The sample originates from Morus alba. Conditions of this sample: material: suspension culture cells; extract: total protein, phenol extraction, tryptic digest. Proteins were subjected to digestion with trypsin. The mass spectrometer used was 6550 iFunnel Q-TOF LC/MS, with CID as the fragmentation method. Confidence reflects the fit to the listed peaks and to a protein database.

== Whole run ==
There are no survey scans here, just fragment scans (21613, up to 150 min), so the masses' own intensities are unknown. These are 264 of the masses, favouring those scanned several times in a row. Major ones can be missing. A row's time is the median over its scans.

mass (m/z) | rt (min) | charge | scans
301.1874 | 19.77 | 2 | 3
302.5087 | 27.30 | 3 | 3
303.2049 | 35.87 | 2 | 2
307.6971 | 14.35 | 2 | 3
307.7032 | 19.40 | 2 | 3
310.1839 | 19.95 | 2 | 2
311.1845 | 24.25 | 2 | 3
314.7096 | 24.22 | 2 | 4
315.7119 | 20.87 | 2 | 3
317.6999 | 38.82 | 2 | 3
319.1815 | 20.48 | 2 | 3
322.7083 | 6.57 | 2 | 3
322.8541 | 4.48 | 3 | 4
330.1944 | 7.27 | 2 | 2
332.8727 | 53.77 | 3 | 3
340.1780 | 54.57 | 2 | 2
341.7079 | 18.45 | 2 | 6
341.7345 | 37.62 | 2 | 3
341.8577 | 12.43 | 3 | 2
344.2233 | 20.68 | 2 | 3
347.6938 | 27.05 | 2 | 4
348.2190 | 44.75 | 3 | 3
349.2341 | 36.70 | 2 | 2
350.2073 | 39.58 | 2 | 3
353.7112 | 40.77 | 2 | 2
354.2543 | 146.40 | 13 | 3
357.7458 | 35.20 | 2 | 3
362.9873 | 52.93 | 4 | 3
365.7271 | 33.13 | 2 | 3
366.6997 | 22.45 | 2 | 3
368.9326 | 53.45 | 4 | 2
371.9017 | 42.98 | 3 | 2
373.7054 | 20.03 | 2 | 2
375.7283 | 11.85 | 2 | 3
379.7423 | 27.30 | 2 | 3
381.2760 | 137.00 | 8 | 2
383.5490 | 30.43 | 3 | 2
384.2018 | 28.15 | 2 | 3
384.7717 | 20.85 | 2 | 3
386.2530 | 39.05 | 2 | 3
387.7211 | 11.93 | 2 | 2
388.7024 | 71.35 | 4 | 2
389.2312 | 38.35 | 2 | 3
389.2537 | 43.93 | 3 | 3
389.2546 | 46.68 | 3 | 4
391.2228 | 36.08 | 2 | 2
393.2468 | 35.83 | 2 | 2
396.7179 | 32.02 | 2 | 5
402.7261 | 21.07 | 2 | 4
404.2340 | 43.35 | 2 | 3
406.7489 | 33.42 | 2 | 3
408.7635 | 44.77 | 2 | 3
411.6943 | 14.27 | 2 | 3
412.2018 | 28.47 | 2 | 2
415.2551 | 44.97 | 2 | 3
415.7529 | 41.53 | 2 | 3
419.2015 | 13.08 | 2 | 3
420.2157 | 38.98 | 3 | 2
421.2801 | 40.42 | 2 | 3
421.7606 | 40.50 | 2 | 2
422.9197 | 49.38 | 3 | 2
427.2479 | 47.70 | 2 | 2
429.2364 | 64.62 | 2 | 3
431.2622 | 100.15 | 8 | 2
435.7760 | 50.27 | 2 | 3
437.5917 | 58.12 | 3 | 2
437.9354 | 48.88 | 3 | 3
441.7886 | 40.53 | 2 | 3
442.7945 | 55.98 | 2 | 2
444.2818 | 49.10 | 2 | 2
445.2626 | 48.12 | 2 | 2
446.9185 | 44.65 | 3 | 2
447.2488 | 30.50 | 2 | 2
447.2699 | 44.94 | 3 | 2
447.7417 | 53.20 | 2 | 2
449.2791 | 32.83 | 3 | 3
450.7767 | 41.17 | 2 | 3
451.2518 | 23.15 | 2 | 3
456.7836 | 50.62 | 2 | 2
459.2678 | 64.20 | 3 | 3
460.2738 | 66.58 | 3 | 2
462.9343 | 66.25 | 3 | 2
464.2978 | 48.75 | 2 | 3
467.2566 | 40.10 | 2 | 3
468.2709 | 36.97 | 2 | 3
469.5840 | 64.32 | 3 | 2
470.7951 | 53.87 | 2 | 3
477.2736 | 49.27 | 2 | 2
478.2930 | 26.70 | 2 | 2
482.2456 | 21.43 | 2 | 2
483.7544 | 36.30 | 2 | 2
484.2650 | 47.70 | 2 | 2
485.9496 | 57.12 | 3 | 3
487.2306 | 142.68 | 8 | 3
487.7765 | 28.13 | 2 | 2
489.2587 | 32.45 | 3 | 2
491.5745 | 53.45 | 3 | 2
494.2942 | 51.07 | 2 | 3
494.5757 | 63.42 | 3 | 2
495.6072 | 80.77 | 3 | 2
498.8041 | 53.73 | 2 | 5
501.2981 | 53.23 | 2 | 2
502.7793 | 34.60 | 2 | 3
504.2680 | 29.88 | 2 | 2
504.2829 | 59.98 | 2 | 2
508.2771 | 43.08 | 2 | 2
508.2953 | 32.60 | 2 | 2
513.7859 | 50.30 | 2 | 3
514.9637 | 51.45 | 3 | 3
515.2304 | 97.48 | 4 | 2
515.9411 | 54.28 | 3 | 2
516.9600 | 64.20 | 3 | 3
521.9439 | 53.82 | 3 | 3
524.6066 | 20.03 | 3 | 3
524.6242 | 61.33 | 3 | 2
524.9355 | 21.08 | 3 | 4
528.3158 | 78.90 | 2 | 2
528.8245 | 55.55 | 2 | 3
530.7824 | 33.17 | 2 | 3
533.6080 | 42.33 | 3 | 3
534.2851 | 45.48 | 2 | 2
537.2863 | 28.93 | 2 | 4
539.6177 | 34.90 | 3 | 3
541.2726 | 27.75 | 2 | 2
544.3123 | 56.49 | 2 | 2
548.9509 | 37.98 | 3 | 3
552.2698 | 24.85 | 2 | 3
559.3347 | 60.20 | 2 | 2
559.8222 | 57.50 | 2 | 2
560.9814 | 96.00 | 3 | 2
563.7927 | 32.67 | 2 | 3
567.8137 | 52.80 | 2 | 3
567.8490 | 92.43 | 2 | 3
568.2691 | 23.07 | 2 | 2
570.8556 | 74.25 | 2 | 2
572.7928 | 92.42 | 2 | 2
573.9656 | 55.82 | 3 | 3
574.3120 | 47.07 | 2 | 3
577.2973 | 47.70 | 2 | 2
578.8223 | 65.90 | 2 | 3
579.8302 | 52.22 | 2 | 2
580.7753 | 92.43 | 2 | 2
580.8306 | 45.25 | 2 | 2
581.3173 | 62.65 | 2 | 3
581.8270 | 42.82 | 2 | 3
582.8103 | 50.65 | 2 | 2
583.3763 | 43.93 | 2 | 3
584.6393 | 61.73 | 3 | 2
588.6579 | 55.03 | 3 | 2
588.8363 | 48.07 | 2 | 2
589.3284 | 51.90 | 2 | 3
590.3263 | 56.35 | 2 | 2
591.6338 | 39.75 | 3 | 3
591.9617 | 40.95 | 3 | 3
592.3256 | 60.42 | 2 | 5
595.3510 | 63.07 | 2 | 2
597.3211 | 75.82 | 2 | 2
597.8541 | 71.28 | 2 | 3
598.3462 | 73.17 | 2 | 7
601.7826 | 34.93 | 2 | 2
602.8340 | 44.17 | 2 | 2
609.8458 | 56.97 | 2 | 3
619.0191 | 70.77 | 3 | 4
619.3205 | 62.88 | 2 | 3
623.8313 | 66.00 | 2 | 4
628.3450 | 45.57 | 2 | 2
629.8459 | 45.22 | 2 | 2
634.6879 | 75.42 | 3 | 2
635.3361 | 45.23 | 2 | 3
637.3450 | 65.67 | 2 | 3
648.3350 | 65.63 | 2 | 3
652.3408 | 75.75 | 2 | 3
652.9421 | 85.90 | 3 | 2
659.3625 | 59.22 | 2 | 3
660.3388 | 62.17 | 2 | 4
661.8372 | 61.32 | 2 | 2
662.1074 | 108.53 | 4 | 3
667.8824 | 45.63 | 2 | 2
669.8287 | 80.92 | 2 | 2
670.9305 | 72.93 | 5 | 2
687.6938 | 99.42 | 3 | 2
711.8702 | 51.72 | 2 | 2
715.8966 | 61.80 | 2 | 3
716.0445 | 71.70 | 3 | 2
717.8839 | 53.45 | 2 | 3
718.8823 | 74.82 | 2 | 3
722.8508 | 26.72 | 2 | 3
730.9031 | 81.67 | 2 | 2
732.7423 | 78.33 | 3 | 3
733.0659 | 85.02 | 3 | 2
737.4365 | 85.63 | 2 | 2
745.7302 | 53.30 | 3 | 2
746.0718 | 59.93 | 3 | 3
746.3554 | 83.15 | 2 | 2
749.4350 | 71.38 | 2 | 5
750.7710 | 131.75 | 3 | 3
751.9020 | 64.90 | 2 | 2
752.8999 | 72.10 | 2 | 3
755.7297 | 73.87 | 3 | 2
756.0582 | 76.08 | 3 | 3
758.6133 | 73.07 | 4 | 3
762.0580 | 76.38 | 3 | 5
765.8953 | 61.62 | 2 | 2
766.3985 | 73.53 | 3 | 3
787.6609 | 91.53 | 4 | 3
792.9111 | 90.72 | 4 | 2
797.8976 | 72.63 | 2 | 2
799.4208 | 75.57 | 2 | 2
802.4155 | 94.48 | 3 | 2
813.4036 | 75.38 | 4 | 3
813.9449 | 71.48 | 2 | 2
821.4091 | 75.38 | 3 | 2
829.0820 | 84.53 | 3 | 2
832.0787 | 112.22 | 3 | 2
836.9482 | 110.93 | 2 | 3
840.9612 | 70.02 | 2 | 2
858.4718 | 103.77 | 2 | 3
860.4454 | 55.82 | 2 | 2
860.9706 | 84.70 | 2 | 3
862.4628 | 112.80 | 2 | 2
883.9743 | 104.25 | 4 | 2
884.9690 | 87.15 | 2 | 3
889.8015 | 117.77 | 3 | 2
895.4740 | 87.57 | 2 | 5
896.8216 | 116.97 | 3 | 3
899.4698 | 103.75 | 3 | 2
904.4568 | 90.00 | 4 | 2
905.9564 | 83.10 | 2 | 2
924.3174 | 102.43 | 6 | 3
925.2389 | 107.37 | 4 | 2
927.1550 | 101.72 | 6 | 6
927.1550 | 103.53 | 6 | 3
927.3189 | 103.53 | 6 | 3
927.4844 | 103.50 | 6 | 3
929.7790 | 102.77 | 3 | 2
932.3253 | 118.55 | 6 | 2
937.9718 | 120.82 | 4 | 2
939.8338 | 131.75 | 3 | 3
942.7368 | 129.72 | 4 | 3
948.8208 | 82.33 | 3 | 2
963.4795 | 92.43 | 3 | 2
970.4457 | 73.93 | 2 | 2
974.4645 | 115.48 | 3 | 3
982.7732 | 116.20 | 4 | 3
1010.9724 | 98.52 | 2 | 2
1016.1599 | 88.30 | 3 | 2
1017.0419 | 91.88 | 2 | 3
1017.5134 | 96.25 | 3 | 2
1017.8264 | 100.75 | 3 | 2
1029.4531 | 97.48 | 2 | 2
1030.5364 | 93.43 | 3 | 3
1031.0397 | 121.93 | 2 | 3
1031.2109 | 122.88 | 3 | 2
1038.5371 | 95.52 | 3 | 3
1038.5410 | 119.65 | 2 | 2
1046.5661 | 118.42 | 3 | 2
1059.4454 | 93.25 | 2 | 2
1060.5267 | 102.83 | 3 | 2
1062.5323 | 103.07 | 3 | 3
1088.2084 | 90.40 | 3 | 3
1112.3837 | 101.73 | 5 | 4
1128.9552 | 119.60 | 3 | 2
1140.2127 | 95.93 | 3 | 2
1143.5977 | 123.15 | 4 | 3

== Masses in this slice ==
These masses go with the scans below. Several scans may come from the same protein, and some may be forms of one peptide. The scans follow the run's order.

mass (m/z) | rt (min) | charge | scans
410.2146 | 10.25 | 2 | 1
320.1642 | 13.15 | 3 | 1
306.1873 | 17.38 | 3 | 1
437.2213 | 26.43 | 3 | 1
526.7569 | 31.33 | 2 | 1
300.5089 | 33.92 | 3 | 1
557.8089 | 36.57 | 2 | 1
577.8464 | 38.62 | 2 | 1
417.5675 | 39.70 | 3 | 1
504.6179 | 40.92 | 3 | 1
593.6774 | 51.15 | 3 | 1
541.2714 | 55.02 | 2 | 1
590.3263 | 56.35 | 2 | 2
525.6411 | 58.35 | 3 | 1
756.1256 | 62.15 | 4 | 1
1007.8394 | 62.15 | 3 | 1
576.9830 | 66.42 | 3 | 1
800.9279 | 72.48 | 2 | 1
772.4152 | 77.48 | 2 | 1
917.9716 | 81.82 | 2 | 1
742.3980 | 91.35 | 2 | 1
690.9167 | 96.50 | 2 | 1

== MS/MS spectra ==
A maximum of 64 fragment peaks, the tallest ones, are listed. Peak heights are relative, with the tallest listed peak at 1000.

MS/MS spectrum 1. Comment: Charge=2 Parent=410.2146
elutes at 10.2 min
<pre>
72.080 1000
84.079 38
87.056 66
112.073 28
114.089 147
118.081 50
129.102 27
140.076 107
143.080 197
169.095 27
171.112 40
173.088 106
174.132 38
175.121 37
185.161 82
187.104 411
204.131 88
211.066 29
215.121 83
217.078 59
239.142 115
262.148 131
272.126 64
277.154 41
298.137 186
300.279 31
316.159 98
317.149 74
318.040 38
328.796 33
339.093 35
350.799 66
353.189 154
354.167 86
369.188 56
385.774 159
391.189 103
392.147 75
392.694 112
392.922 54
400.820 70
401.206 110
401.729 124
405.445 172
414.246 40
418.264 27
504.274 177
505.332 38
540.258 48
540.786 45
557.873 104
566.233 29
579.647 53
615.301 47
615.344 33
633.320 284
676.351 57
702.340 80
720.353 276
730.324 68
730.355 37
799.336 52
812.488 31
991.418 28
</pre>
Sequences that fit:
- VSELESR (99%)
Ions assigned: 72.080 immonium V, 169.095 b2-H2O, 175.121 y1, 187.104 b2, 217.078 internal SE, 262.148 y2, 298.137 b3-H2O, 391.189 y3, 401.206 precursor-H2O 2+, 504.274 y4, 540.258 b5-H2O, 615.301 y5-H2O, 633.320 y5, 702.340 y6-H2O, 720.353 y6

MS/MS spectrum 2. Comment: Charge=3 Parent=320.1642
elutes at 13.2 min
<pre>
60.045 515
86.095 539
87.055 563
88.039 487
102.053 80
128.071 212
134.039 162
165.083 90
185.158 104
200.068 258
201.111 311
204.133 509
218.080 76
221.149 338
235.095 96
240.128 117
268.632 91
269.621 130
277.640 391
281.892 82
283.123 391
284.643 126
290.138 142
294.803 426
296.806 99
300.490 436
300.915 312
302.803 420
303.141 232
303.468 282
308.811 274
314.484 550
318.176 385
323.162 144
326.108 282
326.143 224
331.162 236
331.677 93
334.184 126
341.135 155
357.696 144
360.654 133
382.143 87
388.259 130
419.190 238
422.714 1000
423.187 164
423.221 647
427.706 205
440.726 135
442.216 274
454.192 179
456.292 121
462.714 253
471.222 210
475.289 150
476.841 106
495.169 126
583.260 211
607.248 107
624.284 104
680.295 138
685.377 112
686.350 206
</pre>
Sequences that fit:
- NFHELNGK (70%)
- none of these (30%)
Ions assigned: 86.095 immonium L/I, 87.055 a1, 204.133 y2, 314.484 precursor-NH3 3+, 318.176 y3, 382.143 b3-NH3, 422.714 y7 2+, 624.284 b5-NH3

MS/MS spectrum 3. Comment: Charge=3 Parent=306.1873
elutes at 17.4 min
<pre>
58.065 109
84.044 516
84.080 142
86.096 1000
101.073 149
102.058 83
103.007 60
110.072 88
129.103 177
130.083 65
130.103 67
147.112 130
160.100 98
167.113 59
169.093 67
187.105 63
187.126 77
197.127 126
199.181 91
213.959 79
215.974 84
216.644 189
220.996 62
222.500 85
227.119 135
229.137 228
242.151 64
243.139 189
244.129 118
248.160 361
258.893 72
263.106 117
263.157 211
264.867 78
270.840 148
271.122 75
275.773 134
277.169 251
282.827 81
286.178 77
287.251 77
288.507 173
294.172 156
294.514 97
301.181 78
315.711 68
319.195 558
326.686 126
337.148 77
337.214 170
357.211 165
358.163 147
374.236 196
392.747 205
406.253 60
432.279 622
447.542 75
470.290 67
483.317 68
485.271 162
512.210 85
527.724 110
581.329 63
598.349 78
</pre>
Sequences that fit:
- DKIQLATK (98%)
Ions assigned: 84.044 immonium Q-NH3, 84.080 immonium K-NH3, 86.096 immonium L/I, 129.103 y1-H2O, 147.112 y1, 160.100 y3 2+, 216.644 y4 2+, 242.151 internal IQ, 243.139 b4 2+, 244.129 b2, 248.160 y2, 319.195 y3, 326.686 b6-NH3 2+, 337.214 y6 2+, 357.211 b3, 392.747 y7-NH3 2+, 432.279 y4, 485.271 b4, 581.329 b5-NH3, 598.349 b5

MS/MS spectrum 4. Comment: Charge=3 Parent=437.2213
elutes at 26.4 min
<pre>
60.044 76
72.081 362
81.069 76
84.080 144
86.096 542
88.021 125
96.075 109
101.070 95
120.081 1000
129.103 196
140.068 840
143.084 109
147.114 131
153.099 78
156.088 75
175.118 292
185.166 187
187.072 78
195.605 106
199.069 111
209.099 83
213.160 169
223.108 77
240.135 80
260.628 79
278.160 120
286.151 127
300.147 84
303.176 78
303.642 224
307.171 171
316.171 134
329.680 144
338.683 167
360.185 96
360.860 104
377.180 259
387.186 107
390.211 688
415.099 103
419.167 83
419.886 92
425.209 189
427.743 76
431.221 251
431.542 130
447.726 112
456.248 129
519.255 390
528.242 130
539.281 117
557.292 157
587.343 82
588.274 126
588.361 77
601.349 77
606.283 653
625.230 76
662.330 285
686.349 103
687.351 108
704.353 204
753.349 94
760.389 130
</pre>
Sequences that fit:
- EKADLFSESQR (90%)
Ions assigned: 60.044 immonium S, 84.080 immonium K-NH3, 86.096 immonium L/I, 101.070 immonium Q, 120.081 immonium F, 156.088 b3-H2O 2+, 175.118 y1, 187.072 internal AD, 195.605 y3 2+, 240.135 b2-H2O, 286.151 y2-NH3, 303.176 y2, 303.642 y5 2+, 377.180 y6 2+, 390.211 y3, 425.209 y7-NH3 2+, 431.221 precursor-H2O 3+, 431.542 precursor-NH3 3+, 519.255 y4, 539.281 b5-H2O, 557.292 b5, 588.274 y5-H2O, 606.283 y5, 686.349 b6-H2O, 704.353 b6, 753.349 y6

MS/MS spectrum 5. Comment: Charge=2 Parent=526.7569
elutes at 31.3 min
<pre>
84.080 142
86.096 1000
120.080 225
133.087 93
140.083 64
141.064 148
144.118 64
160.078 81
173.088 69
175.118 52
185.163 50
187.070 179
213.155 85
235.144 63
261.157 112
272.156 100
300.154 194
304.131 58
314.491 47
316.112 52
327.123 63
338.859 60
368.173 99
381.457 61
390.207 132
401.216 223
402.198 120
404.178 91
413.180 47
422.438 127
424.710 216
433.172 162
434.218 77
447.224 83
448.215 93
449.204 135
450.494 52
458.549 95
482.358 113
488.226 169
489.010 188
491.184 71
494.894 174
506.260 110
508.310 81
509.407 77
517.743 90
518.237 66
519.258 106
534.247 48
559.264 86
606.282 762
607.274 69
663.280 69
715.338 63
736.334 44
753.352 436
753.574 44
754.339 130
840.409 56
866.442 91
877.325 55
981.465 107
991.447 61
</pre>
Relative to scan 4, this peptide measures about 257.14 Da lighter. Shared peaks include scan 4's y1, y3, y4, y5 and y6. Shifted by that mass: scan 4's b5 to 300.154 (b3 here).
Sequences that fit:
- ADLFSESQR (99%)
Ions assigned: 86.096 immonium L/I, 120.080 immonium F, 175.118 y1, 187.070 b2, 261.157 internal LF, 272.156 a3, 300.154 b3, 368.173 y6-H2O 2+, 390.207 y3, 424.710 y7-H2O 2+, 447.224 b4, 506.260 a5, 517.743 precursor-H2O 2+, 518.237 precursor-NH3 2+, 519.258 y4, 534.247 b5, 606.282 y5, 736.334 y6-NH3, 753.352 y6, 866.442 y7, 981.465 y8

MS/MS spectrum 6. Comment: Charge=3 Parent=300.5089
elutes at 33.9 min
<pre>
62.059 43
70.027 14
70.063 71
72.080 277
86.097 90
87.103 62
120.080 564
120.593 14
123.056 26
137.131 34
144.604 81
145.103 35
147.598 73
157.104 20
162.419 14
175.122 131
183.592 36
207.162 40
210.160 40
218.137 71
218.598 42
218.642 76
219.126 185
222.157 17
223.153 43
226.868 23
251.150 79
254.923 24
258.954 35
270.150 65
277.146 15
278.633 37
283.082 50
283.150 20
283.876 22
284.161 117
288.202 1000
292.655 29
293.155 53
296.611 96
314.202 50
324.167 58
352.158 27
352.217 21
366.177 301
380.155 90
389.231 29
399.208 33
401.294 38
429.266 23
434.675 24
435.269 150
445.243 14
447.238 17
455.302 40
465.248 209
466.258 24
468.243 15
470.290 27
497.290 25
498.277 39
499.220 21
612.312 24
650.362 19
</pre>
Sequences that fit:
- IHDVFIR (85%)
- none of these (15%)
Ions assigned: 72.080 immonium V, 86.097 immonium L/I, 120.080 immonium F, 144.604 y2 2+, 175.122 y1, 183.592 b3 2+, 218.137 y3 2+, 223.153 a2, 251.150 b2, 288.202 y2, 352.158 internal HDV, 366.177 b3, 435.269 y3, 447.238 b4-H2O, 465.248 b4, 612.312 b5

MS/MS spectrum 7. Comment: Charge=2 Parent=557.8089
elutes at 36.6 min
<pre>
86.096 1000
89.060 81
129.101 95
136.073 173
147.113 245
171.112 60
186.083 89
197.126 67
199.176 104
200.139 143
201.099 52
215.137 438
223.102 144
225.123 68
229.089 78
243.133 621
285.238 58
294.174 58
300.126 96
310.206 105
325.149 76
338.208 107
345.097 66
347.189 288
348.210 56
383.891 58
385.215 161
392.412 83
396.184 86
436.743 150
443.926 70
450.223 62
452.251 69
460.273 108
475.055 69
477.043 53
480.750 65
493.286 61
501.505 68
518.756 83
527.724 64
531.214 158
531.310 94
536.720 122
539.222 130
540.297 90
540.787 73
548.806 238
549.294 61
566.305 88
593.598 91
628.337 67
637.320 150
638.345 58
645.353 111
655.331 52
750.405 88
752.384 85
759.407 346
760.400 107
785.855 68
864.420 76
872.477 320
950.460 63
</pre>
Sequences that fit:
- ELINNAIAEK (99%)
Ions assigned: 86.096 immonium L/I, 129.101 y1-H2O, 147.113 y1, 201.099 internal NN-CO, 215.137 a2, 225.123 b2-H2O, 229.089 internal NN, 243.133 b2, 300.126 internal NNA, 338.208 b3-H2O, 347.189 y3, 436.743 y8 2+, 452.251 b4-H2O, 460.273 y4, 493.286 y9 2+, 531.310 y5, 548.806 precursor-H2O 2+, 549.294 precursor-NH3 2+, 637.320 b6-H2O, 645.353 y6, 655.331 b6, 750.405 b7-H2O, 872.477 y8

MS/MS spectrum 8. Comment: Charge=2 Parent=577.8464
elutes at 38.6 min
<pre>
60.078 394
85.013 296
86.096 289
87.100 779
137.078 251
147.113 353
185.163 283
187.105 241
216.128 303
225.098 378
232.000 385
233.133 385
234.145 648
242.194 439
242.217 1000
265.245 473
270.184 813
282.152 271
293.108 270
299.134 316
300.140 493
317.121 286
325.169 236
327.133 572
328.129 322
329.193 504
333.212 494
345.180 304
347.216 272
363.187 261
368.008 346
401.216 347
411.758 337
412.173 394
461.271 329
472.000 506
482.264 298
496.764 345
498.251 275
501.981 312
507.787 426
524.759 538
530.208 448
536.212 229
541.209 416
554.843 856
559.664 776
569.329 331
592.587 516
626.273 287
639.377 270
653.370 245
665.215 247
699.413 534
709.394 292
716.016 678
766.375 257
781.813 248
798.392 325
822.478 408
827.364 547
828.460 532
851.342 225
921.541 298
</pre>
Sequences that fit:
- RIPDNIIVSK (95%)
Ions assigned: 86.096 immonium L/I, 147.113 y1, 234.145 y2, 242.194 a2, 333.212 y3, 461.271 b8 2+, 482.264 b4, 569.329 precursor-NH3 2+, 709.394 b6, 822.478 b7, 921.541 b8

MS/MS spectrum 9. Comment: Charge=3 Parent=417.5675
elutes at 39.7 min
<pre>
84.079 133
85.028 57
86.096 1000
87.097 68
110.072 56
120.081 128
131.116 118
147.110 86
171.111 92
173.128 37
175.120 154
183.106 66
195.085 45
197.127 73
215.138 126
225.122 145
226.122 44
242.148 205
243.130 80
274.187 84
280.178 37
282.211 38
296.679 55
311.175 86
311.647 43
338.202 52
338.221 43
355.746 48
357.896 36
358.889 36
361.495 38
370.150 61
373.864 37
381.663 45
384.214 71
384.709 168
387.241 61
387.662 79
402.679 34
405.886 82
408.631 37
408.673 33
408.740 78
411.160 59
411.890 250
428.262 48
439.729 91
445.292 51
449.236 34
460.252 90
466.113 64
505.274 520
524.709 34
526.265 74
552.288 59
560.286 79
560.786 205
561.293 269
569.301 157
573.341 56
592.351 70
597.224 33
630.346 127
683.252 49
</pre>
Sequences that fit:
- LQLEHGLAVDR (99%)
Ions assigned: 86.096 immonium L/I, 87.097 immonium L/I iso1, 110.072 immonium H, 171.111 internal GL, 175.120 y1, 225.122 b2-NH3, 242.148 b2, 311.175 b5 2+, 338.202 b3-NH3, 384.214 y7 2+, 411.890 precursor-NH3 3+, 439.729 y8-H2O 2+, 460.252 y4, 505.274 y9 2+, 560.786 y10-NH3 2+, 561.293 y10-NH3 2+ iso1, 569.301 y10 2+, 573.341 y5, 630.346 y6

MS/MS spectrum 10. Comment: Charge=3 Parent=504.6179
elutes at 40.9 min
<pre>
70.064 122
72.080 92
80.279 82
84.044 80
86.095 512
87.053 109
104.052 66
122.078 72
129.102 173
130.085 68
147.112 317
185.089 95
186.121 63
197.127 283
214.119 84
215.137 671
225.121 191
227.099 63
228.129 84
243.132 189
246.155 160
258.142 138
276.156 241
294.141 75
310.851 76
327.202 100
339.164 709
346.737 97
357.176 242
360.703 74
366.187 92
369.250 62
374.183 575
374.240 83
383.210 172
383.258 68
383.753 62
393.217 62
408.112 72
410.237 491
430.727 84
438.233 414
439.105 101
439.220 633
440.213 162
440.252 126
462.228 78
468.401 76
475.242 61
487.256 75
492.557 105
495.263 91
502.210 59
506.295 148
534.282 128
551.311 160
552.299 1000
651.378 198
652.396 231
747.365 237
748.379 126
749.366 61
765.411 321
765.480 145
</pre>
Sequences that fit:
- LAKPEILPSTTDAR (85%)
- none of these (15%)
Ions assigned: 70.064 immonium P, 84.044 immonium E-H2O, 86.095 immonium L/I, 197.127 b4-NH3 2+, 246.155 y2, 374.183 y7 2+, 374.240 b7-H2O 2+, 430.727 y8 2+, 462.228 y4, 502.210 internal PSTTD, 652.396 b6, 747.365 y7, 765.480 b7

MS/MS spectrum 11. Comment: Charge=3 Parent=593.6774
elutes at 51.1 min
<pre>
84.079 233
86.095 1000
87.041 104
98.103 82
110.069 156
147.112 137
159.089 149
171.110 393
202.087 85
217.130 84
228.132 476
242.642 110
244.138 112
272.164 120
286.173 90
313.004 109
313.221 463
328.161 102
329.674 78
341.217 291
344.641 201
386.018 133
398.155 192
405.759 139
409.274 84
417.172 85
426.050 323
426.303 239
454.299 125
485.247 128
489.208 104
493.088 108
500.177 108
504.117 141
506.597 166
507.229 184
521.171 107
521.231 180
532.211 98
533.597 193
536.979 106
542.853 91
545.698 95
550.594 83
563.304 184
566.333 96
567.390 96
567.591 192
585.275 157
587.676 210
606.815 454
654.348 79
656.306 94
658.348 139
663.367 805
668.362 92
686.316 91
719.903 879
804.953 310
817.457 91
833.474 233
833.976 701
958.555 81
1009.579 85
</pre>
Sequences that fit:
- LGGLLISRPVDSSLSHK (99%)
Ions assigned: 84.079 immonium K-NH3, 86.095 immonium L/I, 110.069 immonium H, 147.112 y1, 171.110 b2, 228.132 b3, 242.642 y4 2+, 244.138 internal SR, 313.221 a4, 329.674 y6 2+, 341.217 b4, 405.759 b8 2+, 426.303 a5, 454.299 b5, 485.247 y9 2+, 563.304 y10 2+, 567.390 b6, 587.676 precursor-H2O 3+, 606.815 y11 2+, 654.348 y12-H2O 2+, 658.348 y6, 663.367 y12 2+, 719.903 y13 2+, 804.953 y15 2+, 833.474 y16 2+

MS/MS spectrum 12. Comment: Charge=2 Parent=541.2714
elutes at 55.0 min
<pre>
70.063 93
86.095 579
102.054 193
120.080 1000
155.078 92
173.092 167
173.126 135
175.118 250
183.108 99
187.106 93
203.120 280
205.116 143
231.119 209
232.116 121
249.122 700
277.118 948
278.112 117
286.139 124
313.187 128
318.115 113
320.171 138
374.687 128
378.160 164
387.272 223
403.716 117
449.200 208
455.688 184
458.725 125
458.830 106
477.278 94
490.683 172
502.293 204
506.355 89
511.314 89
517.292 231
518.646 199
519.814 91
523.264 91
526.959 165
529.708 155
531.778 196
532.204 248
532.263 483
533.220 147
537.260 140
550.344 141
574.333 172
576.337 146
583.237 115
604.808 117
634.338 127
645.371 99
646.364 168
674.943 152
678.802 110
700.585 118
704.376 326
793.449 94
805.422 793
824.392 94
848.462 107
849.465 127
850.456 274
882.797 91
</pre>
Sequences that fit:
- FETAMDVLR (99%)
Ions assigned: 86.095 immonium L/I, 102.054 immonium E, 120.080 immonium F, 173.092 internal TA, 175.118 y1, 249.122 a2, 277.118 b2, 378.160 b3, 387.272 y3, 449.200 b4, 458.725 y8-H2O 2+, 502.293 y4, 532.263 precursor-H2O 2+, 704.376 y6, 805.422 y7

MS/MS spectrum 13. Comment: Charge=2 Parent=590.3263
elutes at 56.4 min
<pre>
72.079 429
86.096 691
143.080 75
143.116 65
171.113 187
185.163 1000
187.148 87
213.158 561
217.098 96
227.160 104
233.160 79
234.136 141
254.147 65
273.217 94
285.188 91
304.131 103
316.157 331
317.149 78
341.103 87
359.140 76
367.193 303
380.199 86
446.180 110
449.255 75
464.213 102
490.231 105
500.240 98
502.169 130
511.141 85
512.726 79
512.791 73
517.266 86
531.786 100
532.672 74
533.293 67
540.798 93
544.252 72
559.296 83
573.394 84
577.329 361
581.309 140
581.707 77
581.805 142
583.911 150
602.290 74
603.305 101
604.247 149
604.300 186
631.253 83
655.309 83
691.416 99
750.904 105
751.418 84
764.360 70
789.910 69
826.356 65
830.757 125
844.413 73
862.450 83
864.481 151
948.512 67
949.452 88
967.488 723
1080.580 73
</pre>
Sequences that fit:
- VLCSSIPIYGK (98%)
Ions assigned: 72.079 immonium V, 86.096 immonium L/I, 185.163 a2, 213.158 b2, 217.098 internal LC, 304.131 internal LCS, 367.193 y3, 490.231 b5, 531.786 y10-H2O 2+, 540.798 y10 2+, 577.329 y5, 581.805 precursor-NH3 2+, 864.481 y8, 967.488 y9, 1080.580 y10

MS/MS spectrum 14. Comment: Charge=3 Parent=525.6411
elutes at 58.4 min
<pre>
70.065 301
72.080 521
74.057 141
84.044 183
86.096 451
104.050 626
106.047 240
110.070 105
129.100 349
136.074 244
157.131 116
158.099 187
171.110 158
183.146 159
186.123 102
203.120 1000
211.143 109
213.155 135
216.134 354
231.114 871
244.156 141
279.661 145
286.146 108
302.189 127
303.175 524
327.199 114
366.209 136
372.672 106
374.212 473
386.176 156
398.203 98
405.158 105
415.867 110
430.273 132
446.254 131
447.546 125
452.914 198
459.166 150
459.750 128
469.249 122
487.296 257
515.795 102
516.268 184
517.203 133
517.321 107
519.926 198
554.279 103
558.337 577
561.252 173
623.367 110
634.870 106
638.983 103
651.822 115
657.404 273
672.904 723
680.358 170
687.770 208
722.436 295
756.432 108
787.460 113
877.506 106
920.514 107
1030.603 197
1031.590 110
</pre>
Sequences that fit:
- MVVSKPLYVALAQR (99%)
Ions assigned: 70.065 immonium P, 72.080 immonium V, 84.044 immonium Q-NH3, 86.096 immonium L/I, 104.050 immonium M, 136.074 immonium Y, 203.120 a2, 211.143 internal PL, 216.134 internal SK, 231.114 b2, 244.156 y4 2+, 286.146 y2-NH3, 302.189 a3, 303.175 y2, 374.212 y3, 459.750 b8 2+, 487.296 y4, 558.337 y5, 623.367 y11 2+, 657.404 y6, 672.904 y12 2+, 722.436 y13 2+, 1030.603 y9

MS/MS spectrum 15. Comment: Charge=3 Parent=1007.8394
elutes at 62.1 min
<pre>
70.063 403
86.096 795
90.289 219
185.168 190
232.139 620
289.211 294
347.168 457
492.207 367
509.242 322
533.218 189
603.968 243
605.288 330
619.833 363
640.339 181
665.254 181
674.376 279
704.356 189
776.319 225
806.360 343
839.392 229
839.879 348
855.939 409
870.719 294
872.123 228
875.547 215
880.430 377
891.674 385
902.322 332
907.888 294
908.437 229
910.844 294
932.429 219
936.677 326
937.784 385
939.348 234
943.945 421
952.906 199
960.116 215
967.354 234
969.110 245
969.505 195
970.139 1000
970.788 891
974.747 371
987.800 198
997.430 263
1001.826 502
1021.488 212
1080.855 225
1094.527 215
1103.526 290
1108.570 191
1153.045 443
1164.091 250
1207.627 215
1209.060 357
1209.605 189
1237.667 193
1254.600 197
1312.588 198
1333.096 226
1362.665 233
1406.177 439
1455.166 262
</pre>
Sequences that fit:
- IPSSGYIVYGVAHQHTGGLSSTLYGEDGR (90%)
Ions assigned: 70.063 immonium P, 86.096 immonium L/I, 232.139 y2, 347.168 y3, 492.207 internal PSSGY, 605.288 b6, 839.392 y16 2+, 855.939 b16 2+, 937.784 y27 3+, 969.505 b19 2+, 970.139 y28 3+, 1001.826 precursor-H2O 3+, 1021.488 y20 2+, 1094.527 y21-NH3 2+, 1207.627 b12, 1254.600 y12, 1362.665 y26 2+, 1406.177 y27 2+

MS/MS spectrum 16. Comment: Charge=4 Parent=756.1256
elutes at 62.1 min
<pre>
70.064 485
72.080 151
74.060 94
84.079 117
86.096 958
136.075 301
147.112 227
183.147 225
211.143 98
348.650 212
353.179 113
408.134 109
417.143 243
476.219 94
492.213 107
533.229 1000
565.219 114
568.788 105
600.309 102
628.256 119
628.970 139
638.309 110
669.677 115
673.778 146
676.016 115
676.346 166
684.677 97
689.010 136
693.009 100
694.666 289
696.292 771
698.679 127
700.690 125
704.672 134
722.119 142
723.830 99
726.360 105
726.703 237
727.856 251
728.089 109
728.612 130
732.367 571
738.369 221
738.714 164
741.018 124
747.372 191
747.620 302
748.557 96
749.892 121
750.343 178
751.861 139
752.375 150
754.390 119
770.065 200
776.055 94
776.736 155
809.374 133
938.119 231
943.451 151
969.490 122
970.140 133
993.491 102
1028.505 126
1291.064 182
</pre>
Sequences that fit:
- IPSSGYIVYGVAHQHTGGLSSTLYGEDGR (90%)
Ions assigned: 70.064 immonium P, 72.080 immonium V, 74.060 immonium T, 86.096 immonium L/I, 136.075 immonium Y, 183.147 a2, 211.143 b2, 348.650 y6 2+, 533.229 y5, 696.292 y6, 738.369 b22 3+, 751.861 precursor-NH3 4+, 776.055 b23 3+, 809.374 y7, 943.451 y18 2+, 969.490 b19 2+, 970.140 y28 3+

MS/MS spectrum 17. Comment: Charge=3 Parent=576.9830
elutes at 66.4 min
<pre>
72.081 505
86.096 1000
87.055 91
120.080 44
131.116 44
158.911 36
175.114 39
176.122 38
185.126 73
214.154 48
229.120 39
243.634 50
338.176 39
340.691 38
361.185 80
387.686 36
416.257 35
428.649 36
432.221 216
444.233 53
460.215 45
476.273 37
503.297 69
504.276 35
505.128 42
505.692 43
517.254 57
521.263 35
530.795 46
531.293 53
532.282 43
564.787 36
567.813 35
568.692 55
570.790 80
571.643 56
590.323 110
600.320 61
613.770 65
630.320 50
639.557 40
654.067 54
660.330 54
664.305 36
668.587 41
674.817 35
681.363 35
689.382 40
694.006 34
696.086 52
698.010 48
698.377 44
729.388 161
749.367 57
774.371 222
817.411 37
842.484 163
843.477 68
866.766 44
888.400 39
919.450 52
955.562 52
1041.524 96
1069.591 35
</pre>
Sequences that fit:
- KIC[+57.0215]DLVLINEVAGER (99%)
Ions assigned: 72.081 immonium V, 86.096 immonium L/I, 87.055 immonium N, 229.120 internal DL, 361.185 y3, 387.686 y7 2+, 432.221 y4, 444.233 y8 2+, 517.254 b4, 531.293 y5, 630.320 b5, 660.330 y6, 729.388 b6, 774.371 y7, 842.484 b7, 955.562 b8, 1069.591 b9

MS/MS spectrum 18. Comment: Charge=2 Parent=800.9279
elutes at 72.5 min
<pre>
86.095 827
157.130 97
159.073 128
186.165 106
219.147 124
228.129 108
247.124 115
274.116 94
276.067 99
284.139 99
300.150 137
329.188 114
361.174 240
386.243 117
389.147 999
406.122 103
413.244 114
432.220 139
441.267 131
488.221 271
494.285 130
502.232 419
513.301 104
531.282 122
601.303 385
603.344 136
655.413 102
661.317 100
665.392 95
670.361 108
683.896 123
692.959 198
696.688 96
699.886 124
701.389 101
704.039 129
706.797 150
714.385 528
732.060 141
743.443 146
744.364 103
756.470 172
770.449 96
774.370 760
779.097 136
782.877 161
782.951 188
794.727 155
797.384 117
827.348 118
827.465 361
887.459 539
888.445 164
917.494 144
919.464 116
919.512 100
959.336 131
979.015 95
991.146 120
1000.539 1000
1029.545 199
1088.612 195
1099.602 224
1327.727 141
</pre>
Against scan 17, this peptide measures about 128.09 Da lighter. Recurring here: that scan's y4, y5 and y7. Moved by the same mass: that scan's b5 to 502.232 (b4 here), b6 to 601.303 (b5 here), b7 to 714.385 (b6 here), b8 to 827.465 (b7 here).
Sequences that fit:
- IC[+57.0215]DLVLINEVAGER (90%)
Ions assigned: 86.095 immonium L/I, 276.067 internal C[+57.0215]D, 389.147 b3, 432.220 y4, 441.267 internal DLVL, 502.232 b4, 531.282 y5, 601.303 b5, 714.385 b6, 774.370 y7, 827.465 b7, 887.459 y8, 1000.539 y9, 1099.602 y10, 1327.727 y12

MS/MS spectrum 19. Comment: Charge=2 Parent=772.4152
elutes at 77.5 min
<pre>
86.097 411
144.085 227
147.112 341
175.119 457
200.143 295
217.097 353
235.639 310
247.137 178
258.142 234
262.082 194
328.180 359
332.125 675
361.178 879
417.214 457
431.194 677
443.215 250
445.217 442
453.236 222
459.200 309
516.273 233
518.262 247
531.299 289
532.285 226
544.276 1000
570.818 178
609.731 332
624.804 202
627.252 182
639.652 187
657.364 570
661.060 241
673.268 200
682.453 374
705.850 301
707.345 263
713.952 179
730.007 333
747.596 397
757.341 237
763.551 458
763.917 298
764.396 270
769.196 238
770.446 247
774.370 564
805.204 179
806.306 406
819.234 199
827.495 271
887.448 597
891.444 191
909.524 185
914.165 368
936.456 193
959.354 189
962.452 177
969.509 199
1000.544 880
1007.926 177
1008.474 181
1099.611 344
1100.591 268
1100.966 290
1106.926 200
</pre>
Relative to scan 18, this peptide measures about 57.03 Da lighter. Recurring here: that scan's y7, y8, y9 and y10. Shifted by that mass: that scan's b3 to 332.125, b4 to 445.217, b5 to 544.276, b6 to 657.364, b7 to 770.446.
Sequences that fit:
- ICDLVLINEVAGER (99%)
Ions assigned: 86.097 immonium L/I, 175.119 y1, 217.097 b2, 332.125 b3, 361.178 y3, 417.214 a4, 431.194 internal CDLV, 445.217 b4, 544.276 b5, 657.364 b6, 707.345 y13-NH3 2+, 757.341 y7-NH3, 770.446 b7, 774.370 y7, 887.448 y8, 1000.544 y9, 1099.611 y10

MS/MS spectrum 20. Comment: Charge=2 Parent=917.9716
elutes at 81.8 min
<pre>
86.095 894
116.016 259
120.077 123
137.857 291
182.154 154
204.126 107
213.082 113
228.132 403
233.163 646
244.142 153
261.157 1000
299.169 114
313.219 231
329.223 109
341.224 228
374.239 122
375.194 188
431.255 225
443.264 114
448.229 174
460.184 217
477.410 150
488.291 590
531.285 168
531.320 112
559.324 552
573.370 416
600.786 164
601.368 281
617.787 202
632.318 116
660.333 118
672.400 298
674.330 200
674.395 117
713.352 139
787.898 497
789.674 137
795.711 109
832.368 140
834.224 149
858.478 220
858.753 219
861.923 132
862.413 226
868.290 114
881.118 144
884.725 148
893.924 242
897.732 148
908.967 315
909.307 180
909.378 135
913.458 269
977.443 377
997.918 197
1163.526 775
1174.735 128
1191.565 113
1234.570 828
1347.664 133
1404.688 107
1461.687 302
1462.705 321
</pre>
Sequences that fit:
- LFIGGIAWDTTEENLR (99%)
Ions assigned: 86.095 immonium L/I, 228.132 internal NL, 233.163 a2, 261.157 b2, 299.169 internal GGIA, 374.239 b3, 431.255 b4, 488.291 b5, 531.285 y4, 573.370 a6, 601.368 b6, 617.787 y10 2+, 660.333 y5, 672.400 b7, 674.330 y11 2+, 787.898 y14 2+, 858.478 b8, 862.413 y7, 908.967 precursor-H2O 2+, 977.443 y8, 1163.526 y9, 1234.570 y10, 1347.664 y11, 1404.688 y12, 1461.687 y13

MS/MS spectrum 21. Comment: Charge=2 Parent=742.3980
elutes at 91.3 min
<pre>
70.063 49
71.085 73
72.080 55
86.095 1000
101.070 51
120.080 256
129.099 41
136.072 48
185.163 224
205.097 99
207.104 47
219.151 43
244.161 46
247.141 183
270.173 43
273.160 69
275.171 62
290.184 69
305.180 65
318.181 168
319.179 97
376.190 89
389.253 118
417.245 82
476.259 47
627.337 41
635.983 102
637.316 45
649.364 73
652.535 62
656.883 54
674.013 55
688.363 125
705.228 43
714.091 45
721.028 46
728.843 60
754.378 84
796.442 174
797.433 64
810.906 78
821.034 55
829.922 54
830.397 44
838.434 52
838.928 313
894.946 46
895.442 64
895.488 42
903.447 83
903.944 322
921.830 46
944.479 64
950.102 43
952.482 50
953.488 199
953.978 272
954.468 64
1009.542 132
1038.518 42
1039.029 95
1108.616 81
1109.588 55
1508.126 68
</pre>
Sequences that fit:
- VFEVNVFGGFLGAK (90%)
Ions assigned: 72.080 immonium V, 86.095 immonium L/I, 120.080 immonium F, 219.151 a2, 247.141 b2, 275.171 y3, 318.181 internal GFL, 376.190 b3, 649.364 y7, 688.363 b6, 796.442 y8, 895.488 y9, 1009.542 y10, 1108.616 y11

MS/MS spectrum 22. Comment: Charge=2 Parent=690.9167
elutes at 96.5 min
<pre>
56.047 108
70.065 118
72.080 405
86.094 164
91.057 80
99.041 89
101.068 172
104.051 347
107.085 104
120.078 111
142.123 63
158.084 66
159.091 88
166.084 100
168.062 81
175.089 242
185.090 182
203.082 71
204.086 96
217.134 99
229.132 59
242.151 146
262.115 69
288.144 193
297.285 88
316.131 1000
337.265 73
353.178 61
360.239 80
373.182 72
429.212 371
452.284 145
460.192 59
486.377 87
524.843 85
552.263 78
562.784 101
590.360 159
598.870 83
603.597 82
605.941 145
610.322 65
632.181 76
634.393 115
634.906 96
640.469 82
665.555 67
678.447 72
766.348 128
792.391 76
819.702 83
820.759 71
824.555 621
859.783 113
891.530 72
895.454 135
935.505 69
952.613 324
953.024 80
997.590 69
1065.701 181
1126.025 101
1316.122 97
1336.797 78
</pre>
Sequences that fit:
- [+42.0106]-AAMLQPQIILLK (99%)
Ions assigned: 70.065 immonium P, 86.094 immonium L/I, 104.051 immonium M, 175.089 internal AM-CO, 185.090 b2, 203.082 internal AM, 316.131 b3, 429.212 b4, 452.284 internal PQII, 524.843 y9-NH3 2+, 590.360 y10-NH3 2+, 598.870 y10 2+, 634.393 y11 2+, 678.447 internal PQIILL, 824.555 y7, 895.454 b8, 952.613 y8, 1065.701 y9

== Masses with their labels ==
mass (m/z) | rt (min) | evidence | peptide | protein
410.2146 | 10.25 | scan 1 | VSELESR | BAG family molecular chaperone regulator 7 (W9S1M7)
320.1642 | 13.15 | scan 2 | NFHELNGK (uncertain) | DAZ-associated protein 1 (W9QSX8), if the peptide is right
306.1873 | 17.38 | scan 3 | DKIQLATK | Putative aldo-keto reductase 1 (W9RQW4)
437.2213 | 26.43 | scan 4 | EKADLFSESQR | ATP synthase 24 kDa subunit (W9QC63)
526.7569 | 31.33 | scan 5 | ADLFSESQR | ATP synthase 24 kDa subunit (W9QC63)
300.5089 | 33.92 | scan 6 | IHDVFIR | Putative aldo-keto reductase 1 (W9RQW4)
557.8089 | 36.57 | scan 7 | ELINNAIAEK | Putative S-adenosylmethionine-dependent methyltransferase (W9QWN6)
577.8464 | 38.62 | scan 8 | RIPDNIIVSK | DNA repair RAD52-like protein (W9SHJ2)
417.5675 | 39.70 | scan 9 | LQLEHGLAVDR | Putative 3,4-dihydroxy-2-butanone kinase (W9R970)
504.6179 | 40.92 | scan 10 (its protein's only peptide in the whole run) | LAKPEILPSTTDAR | Peptidase M20 dimerisation domain-containing protein (W9QVS6) (rests on one peptide)
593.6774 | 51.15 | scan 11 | LGGLLISRPVDSSLSHK | Glycine-rich protein (W9R1K2)
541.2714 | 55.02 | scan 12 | FETAMDVLR | ATP synthase 24 kDa subunit (W9QC63)
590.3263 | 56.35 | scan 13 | VLCSSIPIYGK | Stress up-regulated Nod 19 protein (W9RZ49)
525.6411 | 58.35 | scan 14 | MVVSKPLYVALAQR | Polyadenylate-binding protein (W9QTQ3)
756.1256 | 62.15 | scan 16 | IPSSGYIVYGVAHQHTGGLSSTLYGEDGR | Stress up-regulated Nod 19 protein (W9RZ49)
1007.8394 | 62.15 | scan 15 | IPSSGYIVYGVAHQHTGGLSSTLYGEDGR | Stress up-regulated Nod 19 protein (W9RZ49)
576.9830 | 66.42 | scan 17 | KIC[+57.0215]DLVLINEVAGER | Putative aldo-keto reductase 1 (W9RQW4)
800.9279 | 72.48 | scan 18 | IC[+57.0215]DLVLINEVAGER | Putative aldo-keto reductase 1 (W9RQW4)
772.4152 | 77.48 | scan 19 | ICDLVLINEVAGER | Putative aldo-keto reductase 1 (W9RQW4)
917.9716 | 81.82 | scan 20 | LFIGGIAWDTTEENLR | DAZ-associated protein 1 (W9QSX8)
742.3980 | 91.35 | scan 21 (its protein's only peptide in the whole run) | VFEVNVFGGFLGAK | Momilactone A synthase (W9S0C3) (rests on one peptide)
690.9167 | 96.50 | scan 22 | [+42.0106]-AAMLQPQIILLK | T-complex protein 1 subunit eta (W9S7B2)

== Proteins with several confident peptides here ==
- Scans 3, 6, 17, 18 and 19: 4 peptides of Putative aldo-keto reductase 1 (L484_024588, W9RQW4, Morus notabilis). These scans cover residues 83-90 and 310-331 of its 694 residues.
- Scans 4, 5 and 12: 3 peptides of ATP synthase 24 kDa subunit (L484_005188, W9QC63, Morus notabilis). These scans cover residues 161-169 and 195-205 of its 343 residues.
- Scans 13, 15 and 16: 2 peptides of Stress up-regulated Nod 19 protein (L484_011611, W9RZ49, Morus notabilis). These scans cover residues 311-350 of its 420 residues.